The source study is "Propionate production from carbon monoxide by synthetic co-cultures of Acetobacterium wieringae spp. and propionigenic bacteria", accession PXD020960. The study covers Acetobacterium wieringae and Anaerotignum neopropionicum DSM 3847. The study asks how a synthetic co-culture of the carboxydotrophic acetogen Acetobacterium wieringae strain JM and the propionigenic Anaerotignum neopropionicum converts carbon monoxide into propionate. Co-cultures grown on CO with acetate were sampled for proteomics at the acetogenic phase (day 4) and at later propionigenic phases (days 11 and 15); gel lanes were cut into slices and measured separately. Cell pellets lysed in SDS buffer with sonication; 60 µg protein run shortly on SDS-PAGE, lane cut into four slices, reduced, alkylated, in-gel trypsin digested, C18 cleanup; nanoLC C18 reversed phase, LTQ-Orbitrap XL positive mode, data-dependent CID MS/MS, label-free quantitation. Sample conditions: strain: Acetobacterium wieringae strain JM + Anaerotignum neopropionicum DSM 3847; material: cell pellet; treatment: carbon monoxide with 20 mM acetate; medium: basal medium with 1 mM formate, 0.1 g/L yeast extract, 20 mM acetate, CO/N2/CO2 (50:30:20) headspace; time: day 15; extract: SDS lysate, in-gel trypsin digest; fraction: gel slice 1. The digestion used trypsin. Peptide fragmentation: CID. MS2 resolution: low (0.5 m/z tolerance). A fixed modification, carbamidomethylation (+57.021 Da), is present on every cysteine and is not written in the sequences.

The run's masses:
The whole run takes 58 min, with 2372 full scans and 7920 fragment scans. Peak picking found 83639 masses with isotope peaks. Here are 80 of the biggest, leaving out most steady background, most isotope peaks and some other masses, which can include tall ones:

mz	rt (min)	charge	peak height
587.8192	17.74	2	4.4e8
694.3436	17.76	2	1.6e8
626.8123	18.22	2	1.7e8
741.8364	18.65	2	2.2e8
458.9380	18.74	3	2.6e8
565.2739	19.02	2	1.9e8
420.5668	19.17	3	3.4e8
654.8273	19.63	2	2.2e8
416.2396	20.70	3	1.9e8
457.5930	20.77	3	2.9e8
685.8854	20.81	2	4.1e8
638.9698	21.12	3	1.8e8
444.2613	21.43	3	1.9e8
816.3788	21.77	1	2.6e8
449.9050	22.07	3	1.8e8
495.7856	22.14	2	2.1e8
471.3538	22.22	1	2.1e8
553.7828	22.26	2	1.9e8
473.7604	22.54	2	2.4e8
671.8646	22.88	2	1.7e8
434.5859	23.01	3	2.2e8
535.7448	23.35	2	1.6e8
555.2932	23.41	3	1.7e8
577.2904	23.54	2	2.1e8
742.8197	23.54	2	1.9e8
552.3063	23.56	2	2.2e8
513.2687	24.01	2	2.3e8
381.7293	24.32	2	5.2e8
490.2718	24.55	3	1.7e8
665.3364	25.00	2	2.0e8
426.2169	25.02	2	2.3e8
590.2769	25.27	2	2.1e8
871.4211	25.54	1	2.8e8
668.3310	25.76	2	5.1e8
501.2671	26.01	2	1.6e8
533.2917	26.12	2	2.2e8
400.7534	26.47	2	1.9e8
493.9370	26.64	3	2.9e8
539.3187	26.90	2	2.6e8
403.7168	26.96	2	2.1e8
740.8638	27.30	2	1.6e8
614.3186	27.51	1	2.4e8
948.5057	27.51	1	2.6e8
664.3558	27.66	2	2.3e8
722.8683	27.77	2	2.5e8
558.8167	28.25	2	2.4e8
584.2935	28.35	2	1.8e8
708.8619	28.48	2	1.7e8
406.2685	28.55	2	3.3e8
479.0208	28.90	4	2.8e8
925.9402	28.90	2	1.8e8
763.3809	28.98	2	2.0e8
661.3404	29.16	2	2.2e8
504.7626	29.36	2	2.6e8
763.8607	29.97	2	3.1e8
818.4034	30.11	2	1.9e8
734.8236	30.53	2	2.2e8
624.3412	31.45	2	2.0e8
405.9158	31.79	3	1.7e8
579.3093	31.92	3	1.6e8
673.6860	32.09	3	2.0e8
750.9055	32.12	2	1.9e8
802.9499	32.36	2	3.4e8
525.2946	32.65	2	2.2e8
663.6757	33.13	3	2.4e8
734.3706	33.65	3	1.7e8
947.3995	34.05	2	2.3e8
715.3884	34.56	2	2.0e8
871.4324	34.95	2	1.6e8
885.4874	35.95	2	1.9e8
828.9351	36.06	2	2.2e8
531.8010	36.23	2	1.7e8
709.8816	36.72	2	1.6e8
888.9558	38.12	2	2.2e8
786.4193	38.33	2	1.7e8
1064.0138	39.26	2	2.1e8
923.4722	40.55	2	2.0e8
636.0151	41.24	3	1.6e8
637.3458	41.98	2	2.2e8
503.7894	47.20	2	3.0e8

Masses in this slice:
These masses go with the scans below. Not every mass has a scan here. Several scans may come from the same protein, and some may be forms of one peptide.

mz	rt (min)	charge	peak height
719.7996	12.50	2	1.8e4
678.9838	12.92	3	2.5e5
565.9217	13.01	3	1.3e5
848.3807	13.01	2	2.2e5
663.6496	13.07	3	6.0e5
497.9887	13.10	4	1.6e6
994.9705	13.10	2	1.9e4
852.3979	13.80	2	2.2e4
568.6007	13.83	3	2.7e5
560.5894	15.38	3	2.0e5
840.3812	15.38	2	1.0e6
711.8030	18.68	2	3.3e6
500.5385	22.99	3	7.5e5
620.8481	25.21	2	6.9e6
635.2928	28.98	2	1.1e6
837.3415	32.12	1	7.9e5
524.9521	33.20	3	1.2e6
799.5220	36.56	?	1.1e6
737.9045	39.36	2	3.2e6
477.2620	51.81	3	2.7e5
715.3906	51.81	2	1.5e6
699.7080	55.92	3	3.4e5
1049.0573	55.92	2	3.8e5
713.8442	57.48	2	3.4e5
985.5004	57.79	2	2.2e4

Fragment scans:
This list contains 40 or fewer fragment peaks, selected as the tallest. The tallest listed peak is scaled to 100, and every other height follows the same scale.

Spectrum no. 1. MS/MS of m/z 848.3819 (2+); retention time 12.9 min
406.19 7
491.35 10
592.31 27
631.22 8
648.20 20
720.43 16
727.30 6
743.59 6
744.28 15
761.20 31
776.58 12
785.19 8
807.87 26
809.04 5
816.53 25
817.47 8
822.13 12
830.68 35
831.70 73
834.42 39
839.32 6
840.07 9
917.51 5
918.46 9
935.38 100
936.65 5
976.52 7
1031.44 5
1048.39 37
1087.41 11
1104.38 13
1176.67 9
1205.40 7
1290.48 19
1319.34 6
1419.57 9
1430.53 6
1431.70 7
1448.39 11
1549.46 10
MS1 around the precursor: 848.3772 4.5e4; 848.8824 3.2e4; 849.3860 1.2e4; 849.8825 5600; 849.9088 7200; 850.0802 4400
Leading candidate: M(+15.99)EENQITNQTNETK (prob. 0.99)
Fragment ions:
406.19 7 b3
491.35 10 y4
592.31 27 y5
631.22 8 b5-NH3
648.20 20 b5
720.43 16 y6
727.30 6 unknown
743.59 6 unknown
744.28 15 b6-NH3
761.20 31 b6
776.58 12 unknown
785.19 8 unknown
807.87 26 unknown
809.04 5 unknown
816.53 25 unknown
817.47 8 unknown
822.13 12 unknown
830.68 35 unknown
831.70 73 unknown
834.42 39 y7
839.32 6 p-H2O++
840.07 9 unknown
917.51 5 y8-H2O
918.46 9 y8-NH3
935.38 100 y8
936.65 5 unknown
976.52 7 b8
1031.44 5 y9-NH3
1048.39 37 y9
1087.41 11 b9-NH3
1104.38 13 b9
1176.67 9 y10
1205.40 7 b10
1290.48 19 y11
1319.34 6 b11
1419.57 9 y12
1430.53 6 b12-H2O
1431.70 7 b12-NH3
1448.39 11 b12
1549.46 10 b13

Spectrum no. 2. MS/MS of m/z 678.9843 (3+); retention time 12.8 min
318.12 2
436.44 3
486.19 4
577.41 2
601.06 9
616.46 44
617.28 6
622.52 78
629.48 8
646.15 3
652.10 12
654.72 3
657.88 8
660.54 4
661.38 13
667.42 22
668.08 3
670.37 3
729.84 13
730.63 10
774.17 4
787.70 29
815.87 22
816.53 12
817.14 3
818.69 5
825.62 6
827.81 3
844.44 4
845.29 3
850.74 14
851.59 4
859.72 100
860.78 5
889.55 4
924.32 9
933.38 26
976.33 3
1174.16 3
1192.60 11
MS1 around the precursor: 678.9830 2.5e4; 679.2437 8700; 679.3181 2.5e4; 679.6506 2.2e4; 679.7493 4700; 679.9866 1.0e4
Leading candidate: GLM(+15.99)SGDSNGNM(+15.99)NPNKPITR (prob. 0.99)
Fragment ions:
318.12 2 b3
436.44 3 unknown
486.19 4 y4
577.41 2 b6
601.06 9 y10++
616.46 44 y17-H2O+++
617.28 6 unknown
622.52 78 y17+++
629.48 8 y11++
646.15 3 b7-H2O
652.10 12 unknown
654.72 3 unknown
657.88 8 unknown
660.54 4 unknown
661.38 13 unknown
667.42 22 unknown
668.08 3 unknown
670.37 3 unknown
729.84 13 y13++
730.63 10 unknown
774.17 4 unknown
787.70 29 y14++
815.87 22 y15++
816.53 12 unknown
817.14 3 unknown
818.69 5 unknown
825.62 6 y7
827.81 3 unknown
844.44 4 unknown
845.29 3 unknown
850.74 14 y16-H2O++ or y16-NH3++
851.59 4 unknown
859.72 100 y16++
860.78 5 unknown
889.55 4 unknown
924.32 9 y17-H2O++ or y17-NH3++
933.38 26 y17++
976.33 3 unknown
1174.16 3 unknown
1192.60 11 unknown

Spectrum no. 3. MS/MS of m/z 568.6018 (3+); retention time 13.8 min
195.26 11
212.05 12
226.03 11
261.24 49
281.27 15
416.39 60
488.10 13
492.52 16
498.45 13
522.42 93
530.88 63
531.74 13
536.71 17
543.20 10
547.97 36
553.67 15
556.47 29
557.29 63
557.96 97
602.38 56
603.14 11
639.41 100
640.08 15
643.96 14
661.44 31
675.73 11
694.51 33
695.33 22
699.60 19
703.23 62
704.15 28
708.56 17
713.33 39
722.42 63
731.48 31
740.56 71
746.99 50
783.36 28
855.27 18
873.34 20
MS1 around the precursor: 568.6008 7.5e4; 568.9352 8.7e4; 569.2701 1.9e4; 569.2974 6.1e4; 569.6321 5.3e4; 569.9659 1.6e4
Leading candidate: NPSQYAPDTKPEDNK (prob. 0.99)
Fragment ions:
195.26 11 unknown
212.05 12 b2
226.03 11 unknown
261.24 49 y2
281.27 15 b3-H2O
416.39 60 y7++
488.10 13 b9++
492.52 16 unknown
498.45 13 y13+++
522.42 93 y9++
530.88 63 y14+++
531.74 13 unknown
536.71 17 unknown
543.20 10 unknown
547.97 36 unknown
553.67 15 unknown
556.47 29 unknown
557.29 63 unknown
557.96 97 y10++
602.38 56 y5
603.14 11 unknown
639.41 100 y11++
640.08 15 unknown
643.96 14 unknown
661.44 31 b6
675.73 11 unknown
694.51 33 unknown
695.33 22 unknown
699.60 19 unknown
703.23 62 y12++
704.15 28 unknown
708.56 17 unknown
713.33 39 unknown
722.42 63 b13++
731.48 31 unknown
740.56 71 unknown
746.99 50 y13++
783.36 28 unknown
855.27 18 unknown
873.34 20 b8

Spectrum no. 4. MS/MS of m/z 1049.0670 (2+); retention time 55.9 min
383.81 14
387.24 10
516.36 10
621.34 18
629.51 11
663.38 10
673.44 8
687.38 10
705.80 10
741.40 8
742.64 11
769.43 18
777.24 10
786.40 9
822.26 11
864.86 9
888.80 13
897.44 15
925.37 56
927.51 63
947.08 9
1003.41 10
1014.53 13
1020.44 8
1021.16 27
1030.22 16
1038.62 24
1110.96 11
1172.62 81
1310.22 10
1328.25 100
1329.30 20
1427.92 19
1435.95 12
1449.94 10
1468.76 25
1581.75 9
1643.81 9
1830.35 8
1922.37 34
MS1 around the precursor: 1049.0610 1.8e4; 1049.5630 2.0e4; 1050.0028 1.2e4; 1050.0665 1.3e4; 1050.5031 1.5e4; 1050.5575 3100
Leading candidate: NEPISEVGVIDSDLLEIVR (prob. 0.90)
Fragment ions:
383.81 14 unknown
387.24 10 y3
516.36 10 y4
621.34 18 unknown
629.51 11 y5
663.38 10 unknown
673.44 8 unknown
687.38 10 unknown
705.80 10 unknown
741.40 8 a7
742.64 11 y6
769.43 18 b7
777.24 10 unknown
786.40 9 unknown
822.26 11 unknown
864.86 9 unknown
888.80 13 unknown
897.44 15 a9
925.37 56 b9
927.51 63 y17++
947.08 9 unknown
1003.41 10 unknown
1014.53 13 unknown
1020.44 8 b10-H2O
1021.16 27 unknown
1030.22 16 unknown
1038.62 24 b10
1110.96 11 unknown
1172.62 81 y10
1310.22 10 unknown
1328.25 100 unknown
1329.30 20 unknown
1427.92 19 y13
1435.95 12 unknown
1449.94 10 unknown
1468.76 25 b14
1581.75 9 b15
1643.81 9 y15
1830.35 8 unknown
1922.37 34 unknown

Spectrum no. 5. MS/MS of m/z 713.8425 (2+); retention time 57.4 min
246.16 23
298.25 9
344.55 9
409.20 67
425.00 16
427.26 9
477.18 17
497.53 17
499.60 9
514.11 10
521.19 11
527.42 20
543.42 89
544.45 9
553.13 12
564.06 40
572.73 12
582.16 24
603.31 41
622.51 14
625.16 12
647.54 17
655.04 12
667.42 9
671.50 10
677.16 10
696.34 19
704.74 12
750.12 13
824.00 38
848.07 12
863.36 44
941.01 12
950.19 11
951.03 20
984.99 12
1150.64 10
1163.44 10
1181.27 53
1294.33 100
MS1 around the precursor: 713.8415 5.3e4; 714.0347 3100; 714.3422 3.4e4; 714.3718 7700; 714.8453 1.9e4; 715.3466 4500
Leading candidate: FEAESFLDEILN (prob. 0.99)
Fragment ions:
246.16 23 y2
298.25 9 unknown
344.55 9 unknown
409.20 67 unknown
425.00 16 unknown
427.26 9 unknown
477.18 17 b4
497.53 17 unknown
499.60 9 unknown
514.11 10 unknown
521.19 11 unknown
527.42 20 unknown
543.42 89 unknown
544.45 9 unknown
553.13 12 unknown
564.06 40 b5
572.73 12 unknown
582.16 24 unknown
603.31 41 y5
622.51 14 unknown
625.16 12 unknown
647.54 17 unknown
655.04 12 unknown
667.42 9 unknown
671.50 10 unknown
677.16 10 unknown
696.34 19 unknown
704.74 12 p-H2O++
750.12 13 unknown
824.00 38 b7
848.07 12 unknown
863.36 44 y7
941.01 12 unknown
950.19 11 y8
951.03 20 unknown
984.99 12 unknown
1150.64 10 y10
1163.44 10 b10-H2O
1181.27 53 b10
1294.33 100 b11

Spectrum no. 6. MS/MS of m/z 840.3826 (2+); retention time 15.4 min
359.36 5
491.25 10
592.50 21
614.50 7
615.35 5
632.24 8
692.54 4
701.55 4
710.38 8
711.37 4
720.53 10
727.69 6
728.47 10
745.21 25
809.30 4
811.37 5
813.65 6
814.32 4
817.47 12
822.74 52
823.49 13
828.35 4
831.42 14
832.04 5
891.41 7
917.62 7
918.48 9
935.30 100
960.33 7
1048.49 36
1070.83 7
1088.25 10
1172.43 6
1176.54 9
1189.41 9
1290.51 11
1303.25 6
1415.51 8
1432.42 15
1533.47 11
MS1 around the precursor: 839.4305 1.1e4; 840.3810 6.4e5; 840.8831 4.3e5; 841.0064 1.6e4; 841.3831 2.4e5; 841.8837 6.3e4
Against scan 1, this peptide measures about 16.00 Da lighter. Shared peaks include that scan's y4, y6, y8, y9, y10 and y11. Moved by the same mass: that scan's b5 to 632.24, b6 to 745.21, b8 to 960.33, b9 to 1088.25, b10 to 1189.41.
Leading candidate: MEENQITNQTNETK (prob. 0.99)
Fragment ions:
359.36 5 unknown
491.25 10 y4
592.50 21 unknown
614.50 7 unknown
615.35 5 unknown
632.24 8 b5
692.54 4 unknown
701.55 4 unknown
710.38 8 y12++
711.37 4 unknown
720.53 10 y6
727.69 6 unknown
728.47 10 unknown
745.21 25 b6
809.30 4 unknown
811.37 5 unknown
813.65 6 unknown
814.32 4 unknown
817.47 12 unknown
822.74 52 unknown
823.49 13 unknown
828.35 4 b7-H2O
831.42 14 p-H2O++
832.04 5 unknown
891.41 7 unknown
917.62 7 unknown
918.48 9 unknown
935.30 100 y8
960.33 7 b8
1048.49 36 y9
1070.83 7 unknown
1088.25 10 b9
1172.43 6 b10-NH3
1176.54 9 y10
1189.41 9 b10
1290.51 11 y11
1303.25 6 b11
1415.51 8 b12-NH3
1432.42 15 b12
1533.47 11 b13

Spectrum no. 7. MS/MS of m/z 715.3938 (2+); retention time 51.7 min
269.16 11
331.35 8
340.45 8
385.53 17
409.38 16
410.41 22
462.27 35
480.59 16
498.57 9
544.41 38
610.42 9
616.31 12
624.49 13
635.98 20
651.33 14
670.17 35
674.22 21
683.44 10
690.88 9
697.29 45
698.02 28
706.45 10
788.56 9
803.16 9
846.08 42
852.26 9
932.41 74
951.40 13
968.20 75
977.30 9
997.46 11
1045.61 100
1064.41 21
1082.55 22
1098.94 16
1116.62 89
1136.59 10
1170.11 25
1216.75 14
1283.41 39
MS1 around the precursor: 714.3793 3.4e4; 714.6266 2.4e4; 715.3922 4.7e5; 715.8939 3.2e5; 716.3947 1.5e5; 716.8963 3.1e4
Leading candidate: AGNAALEEIVMALK (prob. 0.99)
Fragment ions:
269.16 11 unknown
331.35 8 y3
340.45 8 unknown
385.53 17 unknown
409.38 16 unknown
410.41 22 unknown
462.27 35 y4
480.59 16 unknown
498.57 9 unknown
544.41 38 unknown
610.42 9 unknown
616.31 12 unknown
624.49 13 unknown
635.98 20 unknown
651.33 14 y12++
670.17 35 unknown
674.22 21 y6
683.44 10 unknown
690.88 9 unknown
697.29 45 unknown
698.02 28 unknown
706.45 10 p-H2O++
788.56 9 unknown
803.16 9 y7
846.08 42 unknown
852.26 9 b9-NH3
932.41 74 y8
951.40 13 b10-NH3
968.20 75 b10
977.30 9 unknown
997.46 11 unknown
1045.61 100 y9
1064.41 21 unknown
1082.55 22 b11-NH3
1098.94 16 unknown
1116.62 89 y10
1136.59 10 unknown
1170.11 25 unknown
1216.75 14 unknown
1283.41 39 b13

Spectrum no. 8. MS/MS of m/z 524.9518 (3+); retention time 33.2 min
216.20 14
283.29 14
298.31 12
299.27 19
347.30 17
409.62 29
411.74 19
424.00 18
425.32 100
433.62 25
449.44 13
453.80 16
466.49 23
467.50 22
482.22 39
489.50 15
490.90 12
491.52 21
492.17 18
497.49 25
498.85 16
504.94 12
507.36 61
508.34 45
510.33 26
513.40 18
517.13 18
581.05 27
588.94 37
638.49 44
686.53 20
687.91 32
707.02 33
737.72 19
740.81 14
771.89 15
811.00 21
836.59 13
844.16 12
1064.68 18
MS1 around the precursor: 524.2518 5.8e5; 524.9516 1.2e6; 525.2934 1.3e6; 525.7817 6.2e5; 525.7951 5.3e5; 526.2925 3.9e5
Leading candidate: TPVVITPHFAEFSK (prob. 0.90)
Fragment ions:
216.20 14 y2-H2O
283.29 14 unknown
298.31 12 b3
299.27 19 unknown
347.30 17 unknown
409.62 29 unknown
411.74 19 unknown
424.00 18 unknown
425.32 100 unknown
433.62 25 y7++
449.44 13 unknown
453.80 16 unknown
466.49 23 unknown
467.50 22 unknown
482.22 39 y8++
489.50 15 unknown
490.90 12 unknown
491.52 21 y13+++
492.17 18 y4-H2O or b5-H2O
497.49 25 unknown
498.85 16 unknown
504.94 12 unknown
507.36 61 unknown
508.34 45 unknown
510.33 26 y4 or b5
513.40 18 unknown
517.13 18 unknown
581.05 27 y5
588.94 37 y10++
638.49 44 y11++
686.53 20 unknown
687.91 32 y12++
707.02 33 unknown
737.72 19 unknown
740.81 14 unknown
771.89 15 unknown
811.00 21 unknown
836.59 13 unknown
844.16 12 unknown
1064.68 18 unknown

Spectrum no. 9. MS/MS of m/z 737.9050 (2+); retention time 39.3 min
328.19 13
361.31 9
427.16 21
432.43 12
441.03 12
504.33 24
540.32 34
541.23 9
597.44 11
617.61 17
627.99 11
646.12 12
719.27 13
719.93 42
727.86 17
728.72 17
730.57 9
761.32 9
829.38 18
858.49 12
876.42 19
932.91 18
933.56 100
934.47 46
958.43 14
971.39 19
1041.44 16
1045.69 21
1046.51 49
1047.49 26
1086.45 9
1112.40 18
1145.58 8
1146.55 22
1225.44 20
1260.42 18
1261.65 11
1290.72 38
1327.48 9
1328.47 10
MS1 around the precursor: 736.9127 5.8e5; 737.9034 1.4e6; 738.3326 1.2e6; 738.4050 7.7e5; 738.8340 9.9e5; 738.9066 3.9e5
Leading candidate: AIGSTSEVLLDELK (prob. 0.99)
Fragment ions:
328.19 13 unknown
361.31 9 unknown
427.16 21 unknown
432.43 12 unknown
441.03 12 unknown
504.33 24 y4
540.32 34 unknown
541.23 9 unknown
597.44 11 unknown
617.61 17 y11++ or y5
627.99 11 unknown
646.12 12 b7 or y12++
719.27 13 unknown
719.93 42 unknown
727.86 17 unknown
728.72 17 p-H2O++
730.57 9 y6
761.32 9 unknown
829.38 18 y7
858.49 12 b9
876.42 19 unknown
932.91 18 unknown
933.56 100 unknown
934.47 46 unknown
958.43 14 y8
971.39 19 b10
1041.44 16 unknown
1045.69 21 y9
1046.51 49 unknown
1047.49 26 unknown
1086.45 9 b11
1112.40 18 unknown
1145.58 8 unknown
1146.55 22 y10
1225.44 20 unknown
1260.42 18 unknown
1261.65 11 unknown
1290.72 38 y12
1327.48 9 unknown
1328.47 10 unknown

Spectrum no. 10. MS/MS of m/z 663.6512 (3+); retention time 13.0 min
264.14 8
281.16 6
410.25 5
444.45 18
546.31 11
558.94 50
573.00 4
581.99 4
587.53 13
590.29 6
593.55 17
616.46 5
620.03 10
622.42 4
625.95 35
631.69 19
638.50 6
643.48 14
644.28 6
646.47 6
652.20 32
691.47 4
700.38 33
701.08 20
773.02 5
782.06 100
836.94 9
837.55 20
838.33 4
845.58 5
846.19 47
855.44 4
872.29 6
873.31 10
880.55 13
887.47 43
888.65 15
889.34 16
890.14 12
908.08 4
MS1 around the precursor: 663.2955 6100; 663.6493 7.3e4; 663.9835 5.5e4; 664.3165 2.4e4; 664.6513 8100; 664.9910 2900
Relative to scan 3, the neutral mass is about 285.15 Da heavier. Shared peaks include that scan's b8. Shifted by that mass, divided by the ion's charge: scan 3's y2 to 546.31 (y4 here), y5 to 887.47 (y7 here), y7++ to 558.94 (y9++ here), y10++ to 700.38 (y12++ here), y11++ to 782.06 (y13++ here).
Leading candidate: NPSQYAPDTKPEDNKER (prob. 0.98)
Fragment ions:
264.14 8 unknown
281.16 6 b3-H2O
410.25 5 b4-NH3
444.45 18 y7++
546.31 11 y4
558.94 50 y9++
573.00 4 unknown
581.99 4 unknown
587.53 13 unknown
590.29 6 b5
593.55 17 y15+++
616.46 5 y10++
620.03 10 unknown
622.42 4 unknown
625.95 35 y16+++
631.69 19 unknown
638.50 6 unknown
643.48 14 unknown
644.28 6 unknown
646.47 6 unknown
652.20 32 unknown
691.47 4 y12-H2O++
700.38 33 y12++
701.08 20 unknown
773.02 5 y13-H2O++
782.06 100 y13++
836.94 9 y14-H2O++
837.55 20 unknown
838.33 4 unknown
845.58 5 unknown
846.19 47 y14++
855.44 4 b8-H2O
872.29 6 unknown
873.31 10 b8
880.55 13 y15-H2O++
887.47 43 y7
888.65 15 y7 iso1
889.34 16 y15++
890.14 12 unknown
908.08 4 b16++

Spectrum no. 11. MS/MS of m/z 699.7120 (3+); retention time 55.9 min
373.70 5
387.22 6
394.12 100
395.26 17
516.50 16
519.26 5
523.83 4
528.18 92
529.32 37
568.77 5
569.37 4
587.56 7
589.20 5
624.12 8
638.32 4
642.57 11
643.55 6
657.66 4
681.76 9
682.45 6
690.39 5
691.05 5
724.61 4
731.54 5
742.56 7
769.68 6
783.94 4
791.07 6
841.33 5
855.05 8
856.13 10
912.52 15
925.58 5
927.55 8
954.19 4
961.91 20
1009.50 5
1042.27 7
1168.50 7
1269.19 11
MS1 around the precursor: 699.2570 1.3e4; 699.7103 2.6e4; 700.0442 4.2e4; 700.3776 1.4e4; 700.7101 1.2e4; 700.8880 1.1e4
The same neutral mass as scan 4, in a different charge state and at about the same time. Recurring here: scan 4's b9, y3, y4 and y6.
Leading candidate: NEPISEVGVIDSDLLEIVR (prob. 0.90)
Fragment ions:
373.70 5 unknown
387.22 6 y3
394.12 100 unknown
395.26 17 unknown
516.50 16 y4
519.26 5 unknown
523.83 4 unknown
528.18 92 unknown
529.32 37 unknown
568.77 5 unknown
569.37 4 unknown
587.56 7 unknown
589.20 5 unknown
624.12 8 unknown
638.32 4 unknown
642.57 11 unknown
643.55 6 unknown
657.66 4 unknown
681.76 9 unknown
682.45 6 unknown
690.39 5 unknown
691.05 5 unknown
724.61 4 y6-H2O
731.54 5 unknown
742.56 7 y6
769.68 6 unknown
783.94 4 unknown
791.07 6 unknown
841.33 5 unknown
855.05 8 unknown
856.13 10 b16++
912.52 15 b17++
925.58 5 b9
927.55 8 y17++ or y8-NH3
954.19 4 unknown
961.91 20 b18++
1009.50 5 unknown
1042.27 7 unknown
1168.50 7 unknown
1269.19 11 unknown

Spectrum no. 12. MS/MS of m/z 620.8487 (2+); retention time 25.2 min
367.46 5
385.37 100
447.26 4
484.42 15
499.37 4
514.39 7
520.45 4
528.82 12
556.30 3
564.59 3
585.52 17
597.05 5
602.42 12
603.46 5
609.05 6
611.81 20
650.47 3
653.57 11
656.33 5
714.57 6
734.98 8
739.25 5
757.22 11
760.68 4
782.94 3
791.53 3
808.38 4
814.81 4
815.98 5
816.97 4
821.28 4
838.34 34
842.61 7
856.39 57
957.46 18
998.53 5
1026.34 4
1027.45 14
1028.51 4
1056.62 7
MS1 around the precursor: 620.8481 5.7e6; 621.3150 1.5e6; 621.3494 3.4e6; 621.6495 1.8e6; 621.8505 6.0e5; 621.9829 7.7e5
Leading candidate: ALVDQETVPIR (prob. 0.99)
Fragment ions:
367.46 5 y3-H2O
385.37 100 y3
447.26 4 unknown
484.42 15 y4
499.37 4 a5
514.39 7 unknown
520.45 4 unknown
528.82 12 y9++
556.30 3 unknown
564.59 3 unknown
585.52 17 y5
597.05 5 unknown
602.42 12 unknown
603.46 5 unknown
609.05 6 unknown
611.81 20 p-H2O++
650.47 3 unknown
653.57 11 unknown
656.33 5 b6
714.57 6 y6
734.98 8 unknown
739.25 5 unknown
757.22 11 b7
760.68 4 unknown
782.94 3 unknown
791.53 3 unknown
808.38 4 unknown
814.81 4 unknown
815.98 5 unknown
816.97 4 unknown
821.28 4 unknown
838.34 34 b8-H2O
842.61 7 y7
856.39 57 b8
957.46 18 y8
998.53 5 unknown
1026.34 4 unknown
1027.45 14 unknown
1028.51 4 unknown
1056.62 7 y9

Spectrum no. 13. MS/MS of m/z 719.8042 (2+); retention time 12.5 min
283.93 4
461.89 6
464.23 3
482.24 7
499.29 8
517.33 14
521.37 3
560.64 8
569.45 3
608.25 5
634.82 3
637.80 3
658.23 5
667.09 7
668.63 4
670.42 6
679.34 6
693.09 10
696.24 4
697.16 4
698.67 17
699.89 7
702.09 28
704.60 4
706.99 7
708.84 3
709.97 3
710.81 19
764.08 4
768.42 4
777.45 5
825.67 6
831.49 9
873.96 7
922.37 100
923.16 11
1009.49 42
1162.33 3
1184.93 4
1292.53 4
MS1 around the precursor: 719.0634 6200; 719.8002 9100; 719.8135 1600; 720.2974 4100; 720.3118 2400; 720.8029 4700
Leading candidate: DGEQSPGCSM(+15.99)NLK (prob. 0.99)
Fragment ions:
283.93 4 unknown
461.89 6 y8++
464.23 3 unknown
482.24 7 unknown
499.29 8 b5-H2O
517.33 14 b5
521.37 3 y4
560.64 8 unknown
569.45 3 y10++
608.25 5 y5
634.82 3 unknown
637.80 3 unknown
658.23 5 unknown
667.09 7 unknown
668.63 4 unknown
670.42 6 unknown
679.34 6 unknown
693.09 10 unknown
696.24 4 unknown
697.16 4 unknown
698.67 17 unknown
699.89 7 unknown
702.09 28 unknown
704.60 4 unknown
706.99 7 unknown
708.84 3 unknown
709.97 3 unknown
710.81 19 p-H2O++
764.08 4 unknown
768.42 4 y6
777.45 5 unknown
825.67 6 unknown
831.49 9 b8
873.96 7 unknown
922.37 100 y8
923.16 11 unknown
1009.49 42 y9
1162.33 3 b11-NH3
1184.93 4 unknown
1292.53 4 b12

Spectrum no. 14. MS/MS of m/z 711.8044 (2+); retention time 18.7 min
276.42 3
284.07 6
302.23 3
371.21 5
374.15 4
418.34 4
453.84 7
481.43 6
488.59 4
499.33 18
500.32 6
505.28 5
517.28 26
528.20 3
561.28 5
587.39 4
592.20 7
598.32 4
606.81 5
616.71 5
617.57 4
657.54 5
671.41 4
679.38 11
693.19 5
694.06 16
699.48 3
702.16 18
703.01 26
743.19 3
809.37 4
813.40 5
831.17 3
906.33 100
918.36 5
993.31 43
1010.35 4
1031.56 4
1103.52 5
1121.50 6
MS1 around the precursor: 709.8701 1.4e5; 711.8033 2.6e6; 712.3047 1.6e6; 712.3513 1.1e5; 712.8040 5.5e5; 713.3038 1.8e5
Relative to scan 13, the neutral mass is about 16.00 Da lighter. Recurring here: scan 13's b5 and b8. Shifted by that mass, divided by the ion's charge: scan 13's y4 to 505.28, y5 to 592.20, y8 to 906.33, y8++ to 453.84, y9 to 993.31.
Leading candidate: DGEQSPGCSMNLK (prob. 0.99)
Fragment ions:
276.42 3 unknown
284.07 6 b3-H2O
302.23 3 b3
371.21 5 unknown
374.15 4 y3
418.34 4 unknown
453.84 7 y8++
481.43 6 unknown
488.59 4 unknown
499.33 18 b5-H2O
500.32 6 unknown
505.28 5 y4
517.28 26 b5
528.20 3 unknown
561.28 5 y10++
587.39 4 unknown
592.20 7 y5
598.32 4 unknown
606.81 5 unknown
616.71 5 unknown
617.57 4 unknown
657.54 5 unknown
671.41 4 b7
679.38 11 unknown
693.19 5 unknown
694.06 16 unknown
699.48 3 unknown
702.16 18 unknown
703.01 26 p-H2O++
743.19 3 unknown
809.37 4 y7
813.40 5 unknown
831.17 3 b8
906.33 100 y8
918.36 5 b9
993.31 43 y9
1010.35 4 unknown
1031.56 4 unknown
1103.52 5 y10-H2O
1121.50 6 y10

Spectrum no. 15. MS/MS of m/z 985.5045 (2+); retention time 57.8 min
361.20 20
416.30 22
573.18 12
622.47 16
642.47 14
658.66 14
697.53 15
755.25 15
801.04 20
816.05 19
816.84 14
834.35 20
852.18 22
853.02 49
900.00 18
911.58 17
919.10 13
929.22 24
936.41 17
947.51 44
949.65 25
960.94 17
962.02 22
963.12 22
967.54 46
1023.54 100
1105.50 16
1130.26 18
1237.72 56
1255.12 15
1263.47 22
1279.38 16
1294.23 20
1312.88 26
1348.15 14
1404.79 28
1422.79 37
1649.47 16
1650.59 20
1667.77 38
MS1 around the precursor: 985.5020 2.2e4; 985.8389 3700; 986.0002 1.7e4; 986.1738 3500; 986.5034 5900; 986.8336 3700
Leading candidate: TFADLGQTISDYLELGAR (prob. 0.99)
Fragment ions:
361.20 20 unknown
416.30 22 y4
573.18 12 unknown
622.47 16 unknown
642.47 14 unknown
658.66 14 y6
697.53 15 unknown
755.25 15 unknown
801.04 20 unknown
816.05 19 unknown
816.84 14 unknown
834.35 20 b8
852.18 22 unknown
853.02 49 unknown
900.00 18 unknown
911.58 17 unknown
919.10 13 unknown
929.22 24 unknown
936.41 17 y8
947.51 44 b9
949.65 25 unknown
960.94 17 unknown
962.02 22 unknown
963.12 22 unknown
967.54 46 unknown
1023.54 100 y9
1105.50 16 unknown
1130.26 18 unknown
1237.72 56 y11
1255.12 15 unknown
1263.47 22 unknown
1279.38 16 unknown
1294.23 20 unknown
1312.88 26 b12
1348.15 14 unknown
1404.79 28 y13-H2O
1422.79 37 y13
1649.47 16 unknown
1650.59 20 unknown
1667.77 38 b15

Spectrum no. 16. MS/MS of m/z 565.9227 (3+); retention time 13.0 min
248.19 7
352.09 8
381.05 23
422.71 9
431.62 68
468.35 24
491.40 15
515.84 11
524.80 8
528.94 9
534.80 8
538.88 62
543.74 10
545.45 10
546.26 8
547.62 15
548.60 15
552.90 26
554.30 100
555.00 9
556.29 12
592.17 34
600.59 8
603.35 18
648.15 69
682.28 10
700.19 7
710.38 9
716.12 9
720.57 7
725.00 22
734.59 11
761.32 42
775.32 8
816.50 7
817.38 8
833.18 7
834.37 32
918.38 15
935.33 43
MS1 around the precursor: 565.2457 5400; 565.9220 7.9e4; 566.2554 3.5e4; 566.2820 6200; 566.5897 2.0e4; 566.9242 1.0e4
Same neutral mass as scan 1, in a different charge state and at about the same time. Shared peaks include that scan's b5, b6, y4, y5, y7 and y8.
Leading candidate: M(+15.99)EENQITNQTNETK (prob. 0.99)
Fragment ions:
248.19 7 y2
352.09 8 unknown
381.05 23 unknown
422.71 9 b7-H2O++
431.62 68 b7++
468.35 24 y8++
491.40 15 y4
515.84 11 y9-H2O++
524.80 8 y9++
528.94 9 unknown
534.80 8 unknown
538.88 62 unknown
543.74 10 b9-H2O++
545.45 10 unknown
546.26 8 unknown
547.62 15 unknown
548.60 15 unknown
552.90 26 b9++
554.30 100 unknown
555.00 9 unknown
556.29 12 unknown
592.17 34 y5
600.59 8 unknown
603.35 18 b10++
648.15 69 b5
682.28 10 unknown
700.19 7 unknown
710.38 9 y12++
716.12 9 unknown
720.57 7 unknown
725.00 22 b12++
734.59 11 unknown
761.32 42 b6
775.32 8 b13++ or y13++
816.50 7 unknown
817.38 8 y7-NH3
833.18 7 unknown
834.37 32 y7
918.38 15 y8-NH3
935.33 43 y8

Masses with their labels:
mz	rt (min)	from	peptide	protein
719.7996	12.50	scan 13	DGEQSPGCSM(+15.99)NLK	2-isopropylmalate synthase (A0A1F2PJ10)
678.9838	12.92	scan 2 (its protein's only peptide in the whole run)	GLM(+15.99)SGDSNGNM(+15.99)NPNKPITR	Endoglucanase (A0A136WC24) (rests on one peptide)
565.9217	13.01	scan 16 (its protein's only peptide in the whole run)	M(+15.99)EENQITNQTNETK	secE (rests on one peptide)
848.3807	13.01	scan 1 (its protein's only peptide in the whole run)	M(+15.99)EENQITNQTNETK	secE (rests on one peptide)
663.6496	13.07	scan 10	NPSQYAPDTKPEDNKER	ponA
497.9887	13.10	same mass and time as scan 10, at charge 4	NPSQYAPDTKPEDNKER	ponA
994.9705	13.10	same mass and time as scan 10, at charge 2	NPSQYAPDTKPEDNKER	ponA
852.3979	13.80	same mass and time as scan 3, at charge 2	NPSQYAPDTKPEDNK	ponA
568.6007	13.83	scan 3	NPSQYAPDTKPEDNK	ponA
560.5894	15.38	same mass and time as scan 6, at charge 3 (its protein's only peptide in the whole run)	MEENQITNQTNETK	secE (rests on one peptide)
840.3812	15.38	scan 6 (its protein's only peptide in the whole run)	MEENQITNQTNETK	secE (rests on one peptide)
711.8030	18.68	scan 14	DGEQSPGCSMNLK	2-isopropylmalate synthase (A0A1F2PJ10)
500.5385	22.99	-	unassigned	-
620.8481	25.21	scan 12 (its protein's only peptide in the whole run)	ALVDQETVPIR	apeA (rests on one peptide)
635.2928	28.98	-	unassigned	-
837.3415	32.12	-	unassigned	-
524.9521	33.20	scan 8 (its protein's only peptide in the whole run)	TPVVITPHFAEFSK	nnrE (rests on one peptide)
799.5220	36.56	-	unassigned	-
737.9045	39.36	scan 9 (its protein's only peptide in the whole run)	AIGSTSEVLLDELK	NAD(P)H-dependent oxidoreductase (A0A5D0WLP3) (rests on one peptide)
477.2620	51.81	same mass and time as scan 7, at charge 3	AGNAALEEIVMALK	2-isopropylmalate synthase (A0A1F2PJ10)
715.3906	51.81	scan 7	AGNAALEEIVMALK	2-isopropylmalate synthase (A0A1F2PJ10)
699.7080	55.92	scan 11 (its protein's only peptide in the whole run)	NEPISEVGVIDSDLLEIVR	ABC transporter ATPase (A0A1F2PG48) (rests on one peptide)
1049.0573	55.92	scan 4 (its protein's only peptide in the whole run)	NEPISEVGVIDSDLLEIVR	ABC transporter ATPase (A0A1F2PG48) (rests on one peptide)
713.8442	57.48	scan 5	FEAESFLDEILN	deoB
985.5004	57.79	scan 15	TFADLGQTISDYLELGAR	deoB

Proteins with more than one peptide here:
- Scans 3 and 10: 2 peptides of Penicillin-binding protein 1A (ponA, A0A136WFS7, Anaerotignum neopropionicum). These scans cover residues 254-270 of its 898 residues.
- Scans 5 and 15: 2 peptides of Phosphopentomutase (deoB, A0A136WBJ8, Anaerotignum neopropionicum). These scans cover residues 363-392 of its 392 residues.
- Scans 7, 13 and 14: 2 peptides of 2-isopropylmalate synthase (leuA_4, A0A1F2PJ10, Acetobacterium wieringae). These scans cover residues 14-26 and 236-249 of its 517 residues.